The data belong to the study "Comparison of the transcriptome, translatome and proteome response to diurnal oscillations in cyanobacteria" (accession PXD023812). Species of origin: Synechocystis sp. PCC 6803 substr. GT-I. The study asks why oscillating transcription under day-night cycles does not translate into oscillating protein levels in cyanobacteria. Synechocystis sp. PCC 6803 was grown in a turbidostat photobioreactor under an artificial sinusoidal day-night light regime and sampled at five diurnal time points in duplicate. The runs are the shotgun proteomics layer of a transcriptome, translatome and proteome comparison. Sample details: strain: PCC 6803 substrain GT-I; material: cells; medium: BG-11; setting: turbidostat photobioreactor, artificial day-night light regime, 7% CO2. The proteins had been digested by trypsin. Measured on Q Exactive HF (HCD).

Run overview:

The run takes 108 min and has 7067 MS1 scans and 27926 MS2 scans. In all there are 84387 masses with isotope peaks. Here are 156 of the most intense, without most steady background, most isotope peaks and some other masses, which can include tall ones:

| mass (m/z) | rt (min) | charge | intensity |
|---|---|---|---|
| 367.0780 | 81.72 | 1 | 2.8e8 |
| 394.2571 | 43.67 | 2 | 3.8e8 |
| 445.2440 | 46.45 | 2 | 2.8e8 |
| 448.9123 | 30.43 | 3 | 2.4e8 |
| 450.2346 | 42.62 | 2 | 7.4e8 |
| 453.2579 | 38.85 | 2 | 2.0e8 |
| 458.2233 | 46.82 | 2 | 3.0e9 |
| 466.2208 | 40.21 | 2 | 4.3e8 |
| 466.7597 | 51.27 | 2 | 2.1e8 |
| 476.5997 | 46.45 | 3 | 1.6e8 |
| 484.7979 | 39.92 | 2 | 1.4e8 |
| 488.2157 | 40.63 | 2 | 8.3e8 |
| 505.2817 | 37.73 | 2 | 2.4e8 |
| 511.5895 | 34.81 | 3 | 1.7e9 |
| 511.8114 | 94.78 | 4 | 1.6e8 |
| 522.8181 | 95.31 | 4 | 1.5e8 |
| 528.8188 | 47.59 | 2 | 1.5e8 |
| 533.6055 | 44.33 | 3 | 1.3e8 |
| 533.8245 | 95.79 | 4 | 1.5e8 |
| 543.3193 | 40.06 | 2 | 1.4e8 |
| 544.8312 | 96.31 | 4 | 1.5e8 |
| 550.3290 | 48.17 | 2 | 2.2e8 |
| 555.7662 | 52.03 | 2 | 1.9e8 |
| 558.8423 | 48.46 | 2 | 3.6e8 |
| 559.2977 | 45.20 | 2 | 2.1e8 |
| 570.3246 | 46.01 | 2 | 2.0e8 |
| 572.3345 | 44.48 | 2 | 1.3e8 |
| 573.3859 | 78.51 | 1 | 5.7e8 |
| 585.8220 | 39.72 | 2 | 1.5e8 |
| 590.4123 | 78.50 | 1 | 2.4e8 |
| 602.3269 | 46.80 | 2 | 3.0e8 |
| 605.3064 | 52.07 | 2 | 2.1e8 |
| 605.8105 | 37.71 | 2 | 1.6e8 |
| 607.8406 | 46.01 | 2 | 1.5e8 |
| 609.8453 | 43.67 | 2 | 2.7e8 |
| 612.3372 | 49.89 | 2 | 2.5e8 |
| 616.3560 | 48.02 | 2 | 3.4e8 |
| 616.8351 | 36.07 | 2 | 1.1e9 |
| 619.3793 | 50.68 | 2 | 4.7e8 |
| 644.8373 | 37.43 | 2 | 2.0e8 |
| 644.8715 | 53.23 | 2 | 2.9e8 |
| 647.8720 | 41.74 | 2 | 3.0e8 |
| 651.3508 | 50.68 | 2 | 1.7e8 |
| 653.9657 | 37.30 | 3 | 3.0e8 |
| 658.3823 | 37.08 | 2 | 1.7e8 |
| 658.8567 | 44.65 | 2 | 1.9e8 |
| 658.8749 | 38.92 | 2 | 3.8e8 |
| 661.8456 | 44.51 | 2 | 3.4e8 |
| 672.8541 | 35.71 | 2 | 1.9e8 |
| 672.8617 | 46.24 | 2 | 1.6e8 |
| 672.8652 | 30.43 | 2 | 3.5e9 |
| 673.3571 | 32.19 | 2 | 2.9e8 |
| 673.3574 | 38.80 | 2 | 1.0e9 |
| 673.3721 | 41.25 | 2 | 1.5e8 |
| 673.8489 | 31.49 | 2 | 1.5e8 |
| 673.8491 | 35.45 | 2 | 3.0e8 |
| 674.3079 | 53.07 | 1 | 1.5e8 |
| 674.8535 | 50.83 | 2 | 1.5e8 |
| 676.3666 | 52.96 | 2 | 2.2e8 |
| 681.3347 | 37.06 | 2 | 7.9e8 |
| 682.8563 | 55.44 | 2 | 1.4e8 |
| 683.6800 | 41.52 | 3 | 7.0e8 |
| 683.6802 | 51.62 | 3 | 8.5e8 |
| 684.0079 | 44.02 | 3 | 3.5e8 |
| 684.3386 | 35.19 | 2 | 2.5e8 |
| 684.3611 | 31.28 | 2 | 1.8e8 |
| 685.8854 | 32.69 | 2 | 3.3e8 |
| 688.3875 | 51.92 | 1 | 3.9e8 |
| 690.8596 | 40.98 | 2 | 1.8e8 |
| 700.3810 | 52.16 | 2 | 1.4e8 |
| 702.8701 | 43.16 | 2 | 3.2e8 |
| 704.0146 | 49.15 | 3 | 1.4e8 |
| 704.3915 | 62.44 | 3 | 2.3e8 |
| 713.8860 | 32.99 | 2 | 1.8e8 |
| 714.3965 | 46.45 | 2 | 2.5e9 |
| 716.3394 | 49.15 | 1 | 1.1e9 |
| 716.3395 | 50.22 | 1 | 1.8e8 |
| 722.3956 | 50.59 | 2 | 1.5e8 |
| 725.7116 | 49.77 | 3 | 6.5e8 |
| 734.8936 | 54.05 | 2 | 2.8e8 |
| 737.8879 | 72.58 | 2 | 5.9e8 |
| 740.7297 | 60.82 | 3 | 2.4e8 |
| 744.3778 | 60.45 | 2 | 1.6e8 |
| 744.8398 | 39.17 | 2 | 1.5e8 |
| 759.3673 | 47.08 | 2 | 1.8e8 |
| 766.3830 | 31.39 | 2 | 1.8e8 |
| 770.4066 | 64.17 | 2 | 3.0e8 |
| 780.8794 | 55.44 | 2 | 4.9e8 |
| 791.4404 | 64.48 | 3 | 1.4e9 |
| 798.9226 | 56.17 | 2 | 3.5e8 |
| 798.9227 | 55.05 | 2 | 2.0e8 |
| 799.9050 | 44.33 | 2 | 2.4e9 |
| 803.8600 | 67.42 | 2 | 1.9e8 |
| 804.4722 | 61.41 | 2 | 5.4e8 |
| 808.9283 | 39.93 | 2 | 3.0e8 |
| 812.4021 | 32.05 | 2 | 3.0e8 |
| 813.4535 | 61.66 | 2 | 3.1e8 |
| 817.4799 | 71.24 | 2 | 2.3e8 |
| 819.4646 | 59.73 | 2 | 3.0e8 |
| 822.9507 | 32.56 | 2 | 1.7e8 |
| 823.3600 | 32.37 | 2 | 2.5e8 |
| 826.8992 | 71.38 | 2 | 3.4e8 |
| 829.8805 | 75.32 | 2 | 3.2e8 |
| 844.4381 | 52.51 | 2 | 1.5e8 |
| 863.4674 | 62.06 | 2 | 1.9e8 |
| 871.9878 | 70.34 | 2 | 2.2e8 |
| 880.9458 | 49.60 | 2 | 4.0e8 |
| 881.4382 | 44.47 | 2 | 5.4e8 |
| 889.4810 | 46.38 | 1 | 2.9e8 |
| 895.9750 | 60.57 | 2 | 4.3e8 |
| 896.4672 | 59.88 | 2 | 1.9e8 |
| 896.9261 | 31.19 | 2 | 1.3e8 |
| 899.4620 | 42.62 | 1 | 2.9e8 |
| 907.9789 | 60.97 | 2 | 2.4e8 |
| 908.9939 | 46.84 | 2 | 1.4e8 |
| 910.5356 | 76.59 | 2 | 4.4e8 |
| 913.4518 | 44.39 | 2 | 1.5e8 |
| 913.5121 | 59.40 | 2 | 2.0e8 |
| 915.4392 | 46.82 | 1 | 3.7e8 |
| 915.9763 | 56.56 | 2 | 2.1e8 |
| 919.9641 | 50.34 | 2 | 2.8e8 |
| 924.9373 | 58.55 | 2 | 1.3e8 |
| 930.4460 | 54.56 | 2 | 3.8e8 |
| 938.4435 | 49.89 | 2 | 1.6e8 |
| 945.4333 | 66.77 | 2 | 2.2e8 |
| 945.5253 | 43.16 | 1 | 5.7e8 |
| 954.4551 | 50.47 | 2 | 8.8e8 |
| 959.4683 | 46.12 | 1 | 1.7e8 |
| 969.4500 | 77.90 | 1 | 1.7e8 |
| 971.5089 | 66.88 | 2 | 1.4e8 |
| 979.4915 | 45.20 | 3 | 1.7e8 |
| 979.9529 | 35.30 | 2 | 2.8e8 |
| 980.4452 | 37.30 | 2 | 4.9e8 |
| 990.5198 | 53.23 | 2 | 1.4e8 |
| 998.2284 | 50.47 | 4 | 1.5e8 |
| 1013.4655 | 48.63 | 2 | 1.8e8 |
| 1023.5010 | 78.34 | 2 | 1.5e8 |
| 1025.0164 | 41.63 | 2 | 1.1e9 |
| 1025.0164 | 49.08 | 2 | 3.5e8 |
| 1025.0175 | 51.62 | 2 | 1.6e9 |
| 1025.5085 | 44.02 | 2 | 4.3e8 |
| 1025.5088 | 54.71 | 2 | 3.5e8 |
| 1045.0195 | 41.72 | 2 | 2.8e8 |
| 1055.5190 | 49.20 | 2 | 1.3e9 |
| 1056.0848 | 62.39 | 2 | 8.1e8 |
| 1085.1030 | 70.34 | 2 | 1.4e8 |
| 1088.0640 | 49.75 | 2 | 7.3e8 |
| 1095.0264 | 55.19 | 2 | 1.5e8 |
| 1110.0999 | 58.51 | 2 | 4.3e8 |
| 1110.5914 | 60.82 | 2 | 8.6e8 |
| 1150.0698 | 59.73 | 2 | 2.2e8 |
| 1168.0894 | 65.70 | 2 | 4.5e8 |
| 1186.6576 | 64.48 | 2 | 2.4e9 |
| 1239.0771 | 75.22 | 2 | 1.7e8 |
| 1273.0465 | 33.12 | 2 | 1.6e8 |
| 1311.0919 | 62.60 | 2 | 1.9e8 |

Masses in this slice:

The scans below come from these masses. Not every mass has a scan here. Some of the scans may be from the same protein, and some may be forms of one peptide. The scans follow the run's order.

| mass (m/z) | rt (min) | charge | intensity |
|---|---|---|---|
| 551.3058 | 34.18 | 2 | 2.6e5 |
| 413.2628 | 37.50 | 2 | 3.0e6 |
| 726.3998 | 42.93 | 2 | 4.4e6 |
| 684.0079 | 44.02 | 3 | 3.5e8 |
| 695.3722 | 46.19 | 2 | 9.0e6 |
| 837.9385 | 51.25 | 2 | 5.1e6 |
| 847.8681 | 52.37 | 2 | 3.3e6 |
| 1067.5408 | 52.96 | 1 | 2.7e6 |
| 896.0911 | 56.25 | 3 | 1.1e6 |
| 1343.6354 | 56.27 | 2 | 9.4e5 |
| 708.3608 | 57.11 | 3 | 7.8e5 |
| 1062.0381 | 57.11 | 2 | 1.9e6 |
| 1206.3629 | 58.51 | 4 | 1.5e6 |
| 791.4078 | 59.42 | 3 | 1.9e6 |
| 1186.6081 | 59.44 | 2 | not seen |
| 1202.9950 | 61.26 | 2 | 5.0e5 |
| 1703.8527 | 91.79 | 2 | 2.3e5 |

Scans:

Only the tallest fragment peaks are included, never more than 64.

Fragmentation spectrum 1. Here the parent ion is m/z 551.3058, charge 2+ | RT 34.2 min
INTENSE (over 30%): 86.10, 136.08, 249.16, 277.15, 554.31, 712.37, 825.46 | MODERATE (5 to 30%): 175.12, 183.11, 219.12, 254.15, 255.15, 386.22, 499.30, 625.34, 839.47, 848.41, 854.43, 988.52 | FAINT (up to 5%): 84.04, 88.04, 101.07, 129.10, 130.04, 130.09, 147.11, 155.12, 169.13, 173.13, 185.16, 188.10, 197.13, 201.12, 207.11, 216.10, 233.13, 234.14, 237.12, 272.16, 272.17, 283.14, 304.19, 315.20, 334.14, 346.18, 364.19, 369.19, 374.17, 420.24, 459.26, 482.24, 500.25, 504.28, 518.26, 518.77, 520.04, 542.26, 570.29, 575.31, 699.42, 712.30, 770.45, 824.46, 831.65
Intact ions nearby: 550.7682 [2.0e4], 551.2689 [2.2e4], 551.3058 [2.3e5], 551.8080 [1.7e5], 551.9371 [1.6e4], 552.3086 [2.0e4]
Putative peptide: LYISAPNAPR [0.85]; else LYISAPANPR [0.10]
The order of two neighbouring residues is in doubt.
Source protein: Isoleucine--tRNA ligase (ileS, P73505)
Assignments for the leading candidate: 86.10 imm(L/I), 136.08 imm(Y), 173.13 internal-IS-CO, 175.12 y1, 183.11 internal-IS-H2O, 201.12 internal-IS, 249.16 a2, 254.15 internal-ISA-H2O, 255.15 y2-NH3, 272.16 internal-ISA, 272.17 y2, 277.15 b2, 283.14 internal-APN, 346.18 internal-YIS-H2O, 364.19 internal-YIS, 459.26 b4-H2O, 554.31 y5, 625.34 y6, 712.37 y7, 825.46 y8, 988.52 y9

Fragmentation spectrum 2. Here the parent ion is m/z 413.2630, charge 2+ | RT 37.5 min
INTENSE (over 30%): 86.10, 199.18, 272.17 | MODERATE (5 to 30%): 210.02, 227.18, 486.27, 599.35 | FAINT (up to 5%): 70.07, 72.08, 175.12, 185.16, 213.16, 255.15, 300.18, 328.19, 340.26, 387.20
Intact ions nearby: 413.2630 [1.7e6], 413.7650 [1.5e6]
Putative peptide: LIIVDPR [0.99]
Source protein: Isoleucine--tRNA ligase (ileS, P73505)
Assignments: 70.07 imm(P), 72.08 imm(V), 86.10 imm(L/I), 175.12 y1, 185.16 internal-IV-CO, 199.18 a2, 213.16 internal-IV, 227.18 b2, 255.15 y2-NH3, 272.17 y2, 300.18 y5++, 328.19 internal-IVD, 340.26 b3, 387.20 y3, 486.27 y4, 599.35 y5

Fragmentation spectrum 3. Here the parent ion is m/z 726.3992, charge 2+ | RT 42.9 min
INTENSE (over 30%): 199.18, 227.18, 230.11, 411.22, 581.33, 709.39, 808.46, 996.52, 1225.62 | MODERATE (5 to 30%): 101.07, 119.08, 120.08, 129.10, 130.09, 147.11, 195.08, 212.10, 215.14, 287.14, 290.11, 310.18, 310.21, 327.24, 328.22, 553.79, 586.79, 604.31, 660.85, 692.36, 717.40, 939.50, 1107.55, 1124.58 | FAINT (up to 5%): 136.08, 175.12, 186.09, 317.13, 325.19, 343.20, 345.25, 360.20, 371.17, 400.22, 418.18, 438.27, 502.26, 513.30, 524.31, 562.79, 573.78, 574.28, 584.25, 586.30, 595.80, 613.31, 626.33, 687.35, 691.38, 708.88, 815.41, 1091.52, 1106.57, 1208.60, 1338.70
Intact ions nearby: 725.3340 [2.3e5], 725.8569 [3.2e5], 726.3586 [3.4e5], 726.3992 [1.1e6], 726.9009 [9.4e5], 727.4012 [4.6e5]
Putative peptide: LLTQGMVQGITYK [0.99]
Source protein: Leucine--tRNA ligase (leuS, P73274)
Assignments: 101.07 imm(Q), 129.10 y1-H2O, 130.09 y1-NH3, 136.08 imm(Y), 147.11 y1, 186.09 internal-QG, 199.18 a2, 212.10 internal-TQ-H2O, 215.14 internal-LT, 227.18 b2, 230.11 internal-TQ, 287.14 internal-TQG, 310.18 y2, 310.21 b3-H2O, 317.13 internal-QGM, 325.19 internal-LTQ-H2O, 328.22 b3, 343.20 internal-LTQ, 400.22 internal-LTQG, 411.22 y3, 418.18 internal-TQGM, 438.27 b4-H2O, 513.30 b5, 524.31 y4, 553.79 y10-H2O++, 562.79 y10++, 581.33 y5, 604.31 y11-H2O++, 613.31 y11++, 626.33 b6-H2O, 660.85 y12-H2O++, 691.38 y6-H2O, 692.36 y6-NH3, 709.39 y6, 717.40 precursor-H2O++, 808.46 y7, 939.50 y8, 996.52 y9, 1106.57 y10-H2O, 1107.55 y10-NH3, 1124.58 y10, 1208.60 y11-NH3, 1225.62 y11, 1338.70 y12

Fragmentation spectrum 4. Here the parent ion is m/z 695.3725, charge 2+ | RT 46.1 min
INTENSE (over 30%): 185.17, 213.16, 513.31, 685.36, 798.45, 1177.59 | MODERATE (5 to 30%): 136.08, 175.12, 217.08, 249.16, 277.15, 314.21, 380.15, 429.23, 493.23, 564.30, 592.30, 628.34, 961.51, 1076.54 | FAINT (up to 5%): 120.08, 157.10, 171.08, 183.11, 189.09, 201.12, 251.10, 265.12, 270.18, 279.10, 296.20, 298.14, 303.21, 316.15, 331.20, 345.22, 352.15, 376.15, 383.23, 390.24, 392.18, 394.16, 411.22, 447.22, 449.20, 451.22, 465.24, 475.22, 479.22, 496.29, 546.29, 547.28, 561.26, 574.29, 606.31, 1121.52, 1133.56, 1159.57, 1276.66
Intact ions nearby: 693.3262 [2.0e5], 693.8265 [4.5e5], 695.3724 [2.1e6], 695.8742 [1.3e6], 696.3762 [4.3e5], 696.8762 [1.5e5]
Putative peptide: LVTDYIGDPAGIR [0.99]
Source protein: Leucine--tRNA ligase (leuS, P73274)
Assignments: 136.08 imm(Y), 175.12 y1, 183.11 internal-VT-H2O, 185.17 a2, 189.09 internal-TD-CO, 201.12 internal-VT, 213.16 b2, 217.08 internal-TD, 249.16 internal-YI-CO, 251.10 internal-DY-CO, 277.15 internal-YI, 279.10 internal-DY, 296.20 b3-H2O, 298.14 internal-VTD-H2O, 314.21 b3, 316.15 internal-VTD, 345.22 y3, 380.15 internal-TDY, 392.18 internal-DYI, 411.22 b4-H2O, 429.23 b4, 449.20 internal-DYIG, 479.22 internal-VTDY, 493.23 internal-TDYI, 496.29 y5-NH3, 513.31 y5, 564.30 a5, 574.29 b5-H2O, 592.30 b5, 628.34 y6, 685.36 y7, 798.45 y8, 961.51 y9, 1076.54 y10, 1159.57 y11-H2O, 1177.59 y11, 1276.66 y12

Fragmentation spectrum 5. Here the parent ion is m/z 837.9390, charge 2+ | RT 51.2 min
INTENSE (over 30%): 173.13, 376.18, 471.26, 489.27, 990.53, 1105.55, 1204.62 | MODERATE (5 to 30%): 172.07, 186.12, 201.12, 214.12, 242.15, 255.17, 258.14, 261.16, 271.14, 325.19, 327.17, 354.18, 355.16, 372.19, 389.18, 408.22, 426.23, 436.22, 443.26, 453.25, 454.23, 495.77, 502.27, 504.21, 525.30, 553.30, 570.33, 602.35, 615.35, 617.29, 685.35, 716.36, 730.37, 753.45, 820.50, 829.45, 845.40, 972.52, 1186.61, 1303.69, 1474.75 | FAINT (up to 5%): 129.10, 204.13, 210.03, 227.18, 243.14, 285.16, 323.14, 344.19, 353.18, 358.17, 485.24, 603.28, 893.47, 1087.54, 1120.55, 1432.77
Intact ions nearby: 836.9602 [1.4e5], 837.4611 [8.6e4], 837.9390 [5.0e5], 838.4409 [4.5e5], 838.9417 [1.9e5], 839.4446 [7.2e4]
Putative peptide: SLGNVVDPYQIIN(deam)GGK [0.99]
Source protein: Isoleucine--tRNA ligase (ileS, P73505)
Assignments: 129.10 y1-H2O, 172.07 internal-GN, 173.13 a2, 186.12 y2-H2O, 201.12 b2, 204.13 y2, 214.12 internal-NV, 227.18 internal-II, 242.15 internal-QI, 243.14 y3-H2O, 258.14 b3, 261.16 y3, 271.14 internal-GNV, 285.16 internal-LGN, 344.19 a4, 354.18 b4-H2O, 355.16 b4-NH3, 358.17 y4-H2O, 372.19 b4, 376.18 y4, 389.18 internal-PYQ, 443.26 a5, 453.25 b5-H2O, 454.23 b5-NH3, 471.26 b5, 489.27 y5, 495.77 y9++, 502.27 internal-PYQI, 504.21 internal-DPYQ, 553.30 b6-NH3, 570.33 b6, 602.35 y6, 615.35 internal-PYQII, 685.35 b7, 893.47 y8, 990.53 y9, 1087.54 y10-H2O, 1105.55 y10, 1186.61 b11, 1204.62 y11, 1303.69 y12, 1474.75 y14

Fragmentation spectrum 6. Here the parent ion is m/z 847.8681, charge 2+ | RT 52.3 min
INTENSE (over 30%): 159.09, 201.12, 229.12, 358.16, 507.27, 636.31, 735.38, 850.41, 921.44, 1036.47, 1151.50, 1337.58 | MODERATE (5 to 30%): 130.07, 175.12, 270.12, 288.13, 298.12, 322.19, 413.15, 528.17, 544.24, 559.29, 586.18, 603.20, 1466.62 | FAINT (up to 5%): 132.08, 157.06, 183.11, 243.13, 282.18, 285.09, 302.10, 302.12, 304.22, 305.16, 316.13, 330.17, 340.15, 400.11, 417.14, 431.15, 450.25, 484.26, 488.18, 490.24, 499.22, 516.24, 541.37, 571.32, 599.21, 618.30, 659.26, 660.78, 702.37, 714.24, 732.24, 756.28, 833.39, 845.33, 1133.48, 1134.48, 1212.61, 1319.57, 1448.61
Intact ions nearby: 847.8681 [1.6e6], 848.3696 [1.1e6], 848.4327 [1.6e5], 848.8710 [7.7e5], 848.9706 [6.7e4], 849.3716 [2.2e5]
Putative peptide: DLEWDDADVEGQFR [0.99]
Source protein: Leucine--tRNA ligase (leuS, P73274)
Assignments: 159.09 imm(W), 175.12 y1, 201.12 a2, 229.12 b2, 243.13 internal-LE, 288.13 internal-EW-CO, 298.12 internal-EW-H2O, 302.10 internal-DDA, 302.12 internal-WD, 305.16 y2-NH3, 316.13 internal-EW, 322.19 y2, 330.17 a3, 340.15 b3-H2O, 358.16 b3, 413.15 internal-EWD-H2O, 417.14 internal-WDD, 431.15 internal-EWD, 450.25 y3, 488.18 internal-WDDA, 490.24 y4-NH3, 507.27 y4, 516.24 a4, 544.24 b4, 618.30 y5-H2O, 636.31 y5, 659.26 b5, 660.78 y11-NH3++, 735.38 y6, 756.28 b6-H2O, 833.39 y7-NH3, 845.33 b7, 850.41 y7, 921.44 y8, 1036.47 y9, 1133.48 y10-H2O, 1134.48 y10-H2O M+1, 1151.50 y10, 1319.57 y11-H2O, 1337.58 y11, 1448.61 y12-H2O, 1466.62 y12

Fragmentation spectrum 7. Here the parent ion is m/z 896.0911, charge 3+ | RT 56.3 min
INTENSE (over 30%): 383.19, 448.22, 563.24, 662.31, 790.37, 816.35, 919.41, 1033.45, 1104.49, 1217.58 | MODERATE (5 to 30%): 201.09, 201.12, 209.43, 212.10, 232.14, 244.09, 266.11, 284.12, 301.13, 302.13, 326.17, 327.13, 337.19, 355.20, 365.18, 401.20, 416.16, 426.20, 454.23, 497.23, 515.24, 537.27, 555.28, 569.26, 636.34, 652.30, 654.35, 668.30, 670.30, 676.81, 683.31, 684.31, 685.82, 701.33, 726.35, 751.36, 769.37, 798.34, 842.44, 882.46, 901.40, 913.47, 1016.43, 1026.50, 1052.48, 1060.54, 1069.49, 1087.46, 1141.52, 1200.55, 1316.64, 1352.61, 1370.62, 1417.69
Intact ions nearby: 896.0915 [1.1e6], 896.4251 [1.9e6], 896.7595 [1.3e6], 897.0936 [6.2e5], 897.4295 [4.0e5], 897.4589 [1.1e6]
Putative peptide: EATVNWDPIDQTVLANEQVDSEGR [0.99]
Source protein: Leucine--tRNA ligase (leuS, P73274)
Assignments: 201.09 b2, 201.12 internal-TV, 232.14 y2, 244.09 internal-DQ, 284.12 b3-H2O, 301.13 internal-NW, 302.13 b3, 326.17 internal-DPI, 383.19 b4-H2O, 401.20 b4, 416.16 internal-NWD, 448.22 y4, 454.23 internal-PIDQ, 497.23 b5-H2O, 515.24 b5, 555.28 internal-PIDQT, 563.24 y5, 654.35 internal-PIDQTV, 662.31 y6, 683.31 b6-H2O, 684.31 b6-NH3, 701.33 b6, 790.37 y7, 798.34 b7-H2O, 816.35 b7, 901.40 y8-H2O, 919.41 y8, 1016.43 y9-NH3, 1026.50 b9, 1033.45 y9, 1087.46 y10-NH3, 1104.49 y10, 1141.52 b10, 1200.55 y11-NH3, 1217.58 y11, 1316.64 y12, 1352.61 b12-H2O, 1370.62 b12, 1417.69 y13

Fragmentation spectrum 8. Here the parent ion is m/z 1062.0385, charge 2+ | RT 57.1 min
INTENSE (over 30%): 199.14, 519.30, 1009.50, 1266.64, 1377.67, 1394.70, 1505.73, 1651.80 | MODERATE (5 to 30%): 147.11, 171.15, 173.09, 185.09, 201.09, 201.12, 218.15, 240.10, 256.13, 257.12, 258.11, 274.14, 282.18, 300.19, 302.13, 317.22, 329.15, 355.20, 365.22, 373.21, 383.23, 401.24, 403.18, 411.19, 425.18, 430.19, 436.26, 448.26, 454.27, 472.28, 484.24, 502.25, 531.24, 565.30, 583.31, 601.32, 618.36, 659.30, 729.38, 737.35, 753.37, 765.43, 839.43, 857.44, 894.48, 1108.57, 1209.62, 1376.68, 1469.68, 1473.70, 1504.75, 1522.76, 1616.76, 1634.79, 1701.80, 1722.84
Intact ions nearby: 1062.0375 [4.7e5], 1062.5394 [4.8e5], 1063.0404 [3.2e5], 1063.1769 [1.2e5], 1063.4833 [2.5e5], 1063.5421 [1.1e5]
Putative peptide: VVTTAEQQGTVDEFVAMVAK [0.99]
Source protein: Leucine--tRNA ligase (leuS, P73274)
Assignments: 147.11 y1, 171.15 a2, 173.09 internal-TA, 199.14 b2, 201.09 internal-AE, 201.12 y2-NH3, 218.15 y2, 240.10 internal-EQ-H2O, 256.13 internal-TTA-H2O, 257.12 internal-QQ, 258.11 internal-EQ, 274.14 internal-TTA, 282.18 b3-H2O, 300.19 b3, 302.13 internal-TAE, 317.22 y3, 329.15 internal-AEQ, 373.21 internal-VTTA, 383.23 b4-H2O, 401.24 b4, 403.18 internal-TTAE, 430.19 internal-TAEQ, 448.26 y4, 454.27 b5-H2O, 472.28 b5, 519.30 y5, 583.31 b6-H2O, 601.32 b6, 618.36 y6, 729.38 b7, 753.37 y14-NH3++, 765.43 y7, 839.43 b8-H2O, 857.44 b8, 894.48 y8, 1009.50 y9, 1108.57 y10, 1209.62 y11, 1266.64 y12, 1376.68 y13-H2O, 1377.67 y13-NH3, 1394.70 y13, 1504.75 y14-H2O, 1522.76 y14, 1651.80 y15, 1722.84 y16

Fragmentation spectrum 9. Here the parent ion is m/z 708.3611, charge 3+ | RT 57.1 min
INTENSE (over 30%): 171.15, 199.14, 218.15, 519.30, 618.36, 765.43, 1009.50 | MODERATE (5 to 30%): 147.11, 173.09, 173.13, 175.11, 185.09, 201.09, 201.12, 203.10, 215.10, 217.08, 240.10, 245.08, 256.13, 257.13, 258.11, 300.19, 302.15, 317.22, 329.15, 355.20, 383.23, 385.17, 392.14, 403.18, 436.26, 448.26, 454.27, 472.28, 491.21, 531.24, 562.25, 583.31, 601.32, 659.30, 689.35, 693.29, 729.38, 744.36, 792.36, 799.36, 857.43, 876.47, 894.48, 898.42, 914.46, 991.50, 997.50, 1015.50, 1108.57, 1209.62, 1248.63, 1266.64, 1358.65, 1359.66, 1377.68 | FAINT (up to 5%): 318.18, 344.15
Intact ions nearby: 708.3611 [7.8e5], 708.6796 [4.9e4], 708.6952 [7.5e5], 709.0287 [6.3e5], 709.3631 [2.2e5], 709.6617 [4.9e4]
Same neutral mass as scan 8, in a different charge state and at about the same time. Recurring here: that scan's y5, y6, y7, y8, y9, y10, y11 and y12.
Putative peptide: VVTTAEQQGTVDEFVAMVAK [0.99]
Source protein: Leucine--tRNA ligase (leuS, P73274)
Assignments: 147.11 y1, 171.15 a2, 173.09 internal-TA, 175.11 internal-TT-CO, 185.09 internal-TT-H2O, 199.14 b2, 201.09 internal-AE, 201.12 y2-NH3, 203.10 internal-TT, 215.10 internal-VD, 217.08 internal-DE-CO, 218.15 y2, 240.10 internal-EQ-H2O, 245.08 internal-DE, 257.13 internal-QQ, 258.11 internal-EQ, 300.19 b3, 302.15 internal-VAM, 317.22 y3, 318.18 internal-FVA, 329.15 internal-AEQ, 344.15 internal-VDE, 383.23 b4-H2O, 392.14 internal-DEF, 403.18 internal-TTAE, 448.26 y4, 454.27 b5-H2O, 472.28 b5, 491.21 internal-VDEF, 519.30 y5, 583.31 b6-H2O, 601.32 b6, 618.36 y6, 729.38 b7, 765.43 y7, 857.43 b8, 876.47 y8-H2O, 894.48 y8, 914.46 b9, 991.50 y9-H2O, 997.50 b10-H2O, 1009.50 y9, 1015.50 b10, 1108.57 y10, 1209.62 y11, 1248.63 y12-H2O, 1266.64 y12, 1358.65 b13, 1359.66 b13 M+1, 1377.68 y13-NH3

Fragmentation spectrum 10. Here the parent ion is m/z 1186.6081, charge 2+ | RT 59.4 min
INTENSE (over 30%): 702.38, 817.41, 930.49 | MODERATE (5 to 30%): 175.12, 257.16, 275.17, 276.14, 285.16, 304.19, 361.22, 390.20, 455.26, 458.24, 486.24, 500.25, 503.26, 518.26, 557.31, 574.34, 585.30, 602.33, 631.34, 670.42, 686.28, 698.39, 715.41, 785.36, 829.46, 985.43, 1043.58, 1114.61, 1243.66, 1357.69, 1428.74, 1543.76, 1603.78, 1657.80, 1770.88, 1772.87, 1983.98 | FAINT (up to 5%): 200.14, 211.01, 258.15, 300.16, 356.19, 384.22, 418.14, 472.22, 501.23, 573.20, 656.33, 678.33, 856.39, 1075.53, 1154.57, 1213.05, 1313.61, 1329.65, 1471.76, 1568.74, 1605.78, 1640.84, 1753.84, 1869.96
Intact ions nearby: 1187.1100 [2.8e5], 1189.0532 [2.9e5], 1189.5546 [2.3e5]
Putative peptide: FAGLNVLNDANEAIIN(deam)ALQDQK [0.99]
Source protein: Isoleucine--tRNA ligase (ileS, P73505)
Assignments: 257.16 y2-H2O, 258.15 y2-NH3, 275.17 y2, 276.14 b3, 285.16 internal-GLN, 300.16 internal-IN(deam)A, 356.19 internal-AGLN, 384.22 internal-GLNV, 390.20 y3, 486.24 b5-NH3, 500.25 y4-H2O, 501.23 y4-NH3, 503.26 b5, 518.26 y4, 574.34 a6, 585.30 b6-NH3, 602.33 b6, 631.34 y5, 698.39 b7-NH3, 702.38 y6, 715.41 b7, 817.41 y7, 829.46 b8, 930.49 y8, 1043.58 y9, 1114.61 y10, 1243.66 y11, 1329.65 b13, 1357.69 y12, 1428.74 y13, 1543.76 y14, 1657.80 y15, 1770.88 y16, 1869.96 y17, 1983.98 y18

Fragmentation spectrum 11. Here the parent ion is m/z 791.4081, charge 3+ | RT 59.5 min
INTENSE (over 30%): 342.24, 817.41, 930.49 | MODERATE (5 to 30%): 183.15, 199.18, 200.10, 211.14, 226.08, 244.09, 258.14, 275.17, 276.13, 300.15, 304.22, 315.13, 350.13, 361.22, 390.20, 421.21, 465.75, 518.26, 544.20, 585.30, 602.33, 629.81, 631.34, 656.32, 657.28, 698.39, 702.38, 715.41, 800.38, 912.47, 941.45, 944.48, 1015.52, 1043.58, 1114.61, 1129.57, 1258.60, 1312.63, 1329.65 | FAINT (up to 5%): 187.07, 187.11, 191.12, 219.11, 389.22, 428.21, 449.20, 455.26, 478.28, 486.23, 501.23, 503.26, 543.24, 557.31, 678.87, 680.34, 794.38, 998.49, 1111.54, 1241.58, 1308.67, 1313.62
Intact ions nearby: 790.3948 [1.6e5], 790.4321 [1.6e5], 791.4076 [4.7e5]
The same neutral mass as scan 10, at another charge and at about the same time. The peaks in common include that scan's y3, y4, y5, y6, y7, y8, y9 and y10.
Putative peptide: FAGLNVLNDANEAIIN(deam)ALQDQK [0.99]
Source protein: Isoleucine--tRNA ligase (ileS, P73505)
Assignments: 187.07 internal-DA, 191.12 a2, 219.11 b2, 226.08 internal-NE-H2O, 244.09 internal-NE, 258.14 y2-NH3, 275.17 y2, 276.13 b3, 300.15 internal-IN(deam)A, 315.13 internal-ANE, 361.22 a4, 389.22 b4, 390.20 y3, 428.21 internal-NEAI, 465.75 y8++, 486.23 b5-NH3, 501.23 y4-NH3, 503.26 b5, 518.26 y4, 585.30 b6-NH3, 602.33 b6, 631.34 y5, 698.39 b7-NH3, 702.38 y6, 715.41 b7, 800.38 y7-NH3, 817.41 y7, 912.47 y8-H2O, 930.49 y8, 944.48 b9, 998.49 b10-NH3, 1015.52 b10, 1043.58 y9, 1114.61 y10, 1129.57 b11, 1241.58 b12-NH3, 1258.60 b12, 1312.63 b13-NH3, 1329.65 b13

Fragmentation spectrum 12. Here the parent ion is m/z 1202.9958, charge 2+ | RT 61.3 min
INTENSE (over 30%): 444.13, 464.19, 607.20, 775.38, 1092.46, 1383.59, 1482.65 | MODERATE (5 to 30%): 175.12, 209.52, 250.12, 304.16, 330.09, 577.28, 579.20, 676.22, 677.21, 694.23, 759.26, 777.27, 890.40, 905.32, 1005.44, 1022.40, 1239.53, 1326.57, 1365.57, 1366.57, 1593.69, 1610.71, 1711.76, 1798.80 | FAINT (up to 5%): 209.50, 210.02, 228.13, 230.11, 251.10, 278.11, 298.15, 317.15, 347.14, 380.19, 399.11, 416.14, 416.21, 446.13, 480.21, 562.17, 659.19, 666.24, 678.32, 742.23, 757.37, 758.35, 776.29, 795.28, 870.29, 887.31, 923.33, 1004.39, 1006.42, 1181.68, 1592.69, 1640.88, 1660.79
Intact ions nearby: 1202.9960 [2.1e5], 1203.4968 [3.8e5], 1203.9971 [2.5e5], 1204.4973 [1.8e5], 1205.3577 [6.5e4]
Putative peptide: C(pyrocam)WNYSTQVGSFSDDPTIC(cam)ER [0.75]
Source protein: Isoleucine--tRNA ligase (ileS, P73505), if the peptide is right
Assignments: 175.12 y1, 228.13 internal-QV, 230.11 internal-TQ, 250.12 internal-NY-CO, 251.10 internal-YS, 278.11 internal-NY, 304.16 y2, 317.15 internal-STQ, 330.09 b2, 416.14 a3, 416.21 internal-STQV, 444.13 b3, 464.19 y3, 480.21 internal-YSTQ, 577.28 y4, 579.20 a4, 607.20 b4, 666.24 a5, 676.22 b5-H2O, 677.21 b5-NH3, 678.32 y5, 694.23 b5, 757.37 y6-H2O, 758.35 y6-NH3, 775.38 y6, 777.27 b6-H2O, 795.28 b6, 890.40 y7, 905.32 b7-H2O, 923.33 b7, 1004.39 b8-H2O, 1005.44 y8, 1022.40 b8, 1092.46 y9, 1239.53 y10, 1326.57 y11, 1365.57 y12-H2O, 1366.57 y12-H2O M+1, 1383.59 y12, 1482.65 y13, 1592.69 y14-H2O, 1593.69 y14-NH3, 1610.71 y14, 1711.76 y15, 1798.80 y16

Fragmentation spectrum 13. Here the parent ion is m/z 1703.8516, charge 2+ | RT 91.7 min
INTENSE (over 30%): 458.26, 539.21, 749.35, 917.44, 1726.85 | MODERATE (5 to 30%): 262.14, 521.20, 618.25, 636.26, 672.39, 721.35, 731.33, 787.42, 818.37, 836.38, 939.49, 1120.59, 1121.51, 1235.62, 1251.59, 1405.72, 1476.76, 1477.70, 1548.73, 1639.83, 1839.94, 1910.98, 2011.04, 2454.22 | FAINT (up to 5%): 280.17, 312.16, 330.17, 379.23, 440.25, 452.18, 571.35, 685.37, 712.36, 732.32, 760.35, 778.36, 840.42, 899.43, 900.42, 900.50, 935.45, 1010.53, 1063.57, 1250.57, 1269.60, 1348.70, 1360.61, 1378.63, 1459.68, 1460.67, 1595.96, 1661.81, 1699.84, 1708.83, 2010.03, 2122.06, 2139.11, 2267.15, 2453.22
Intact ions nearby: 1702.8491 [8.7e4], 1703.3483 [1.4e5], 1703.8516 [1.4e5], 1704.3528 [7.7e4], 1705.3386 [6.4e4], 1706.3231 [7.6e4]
Putative peptide: no peptide assigned

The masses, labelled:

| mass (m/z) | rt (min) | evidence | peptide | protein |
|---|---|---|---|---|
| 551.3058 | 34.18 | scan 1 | LYISAPNAPR | ileS |
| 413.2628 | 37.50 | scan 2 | LIIVDPR | ileS |
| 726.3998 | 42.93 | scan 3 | LLTQGMVQGITYK | leuS |
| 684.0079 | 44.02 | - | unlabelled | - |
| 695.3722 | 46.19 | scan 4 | LVTDYIGDPAGIR | leuS |
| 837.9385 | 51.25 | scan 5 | SLGNVVDPYQIIN(deam)GGK | ileS |
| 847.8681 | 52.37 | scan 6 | DLEWDDADVEGQFR | leuS |
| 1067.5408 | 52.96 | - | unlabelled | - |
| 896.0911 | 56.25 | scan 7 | EATVNWDPIDQTVLANEQVDSEGR | leuS |
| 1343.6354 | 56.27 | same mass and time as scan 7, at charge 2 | EATVNWDPIDQTVLANEQVDSEGR | leuS |
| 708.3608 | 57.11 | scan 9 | VVTTAEQQGTVDEFVAMVAK | leuS |
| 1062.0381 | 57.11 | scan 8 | VVTTAEQQGTVDEFVAMVAK | leuS |
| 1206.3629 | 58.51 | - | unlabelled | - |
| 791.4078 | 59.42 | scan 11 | FAGLNVLNDANEAIIN(deam)ALQDQK | ileS |
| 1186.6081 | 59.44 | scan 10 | FAGLNVLNDANEAIIN(deam)ALQDQK | ileS |
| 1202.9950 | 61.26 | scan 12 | C(pyrocam)WNYSTQVGSFSDDPTIC(cam)ER (uncertain) | ileS, if the peptide is right |
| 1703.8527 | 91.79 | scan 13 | unlabelled | - |

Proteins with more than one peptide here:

- Scans 1, 2, 5, 10 and 11: 4 peptides of Isoleucine--tRNA ligase (ileS, P73505). These scans cover residues 378-399, 615-630, 753-762 and 857-863 of its 988 residues. Scan 12 may belong here too.
- Scans 3, 4, 6, 7, 8 and 9: 5 peptides of Leucine--tRNA ligase (leuS, P73274). These scans cover residues 153-176, 271-290, 570-582, 658-671 and 679-691 of its 869 residues.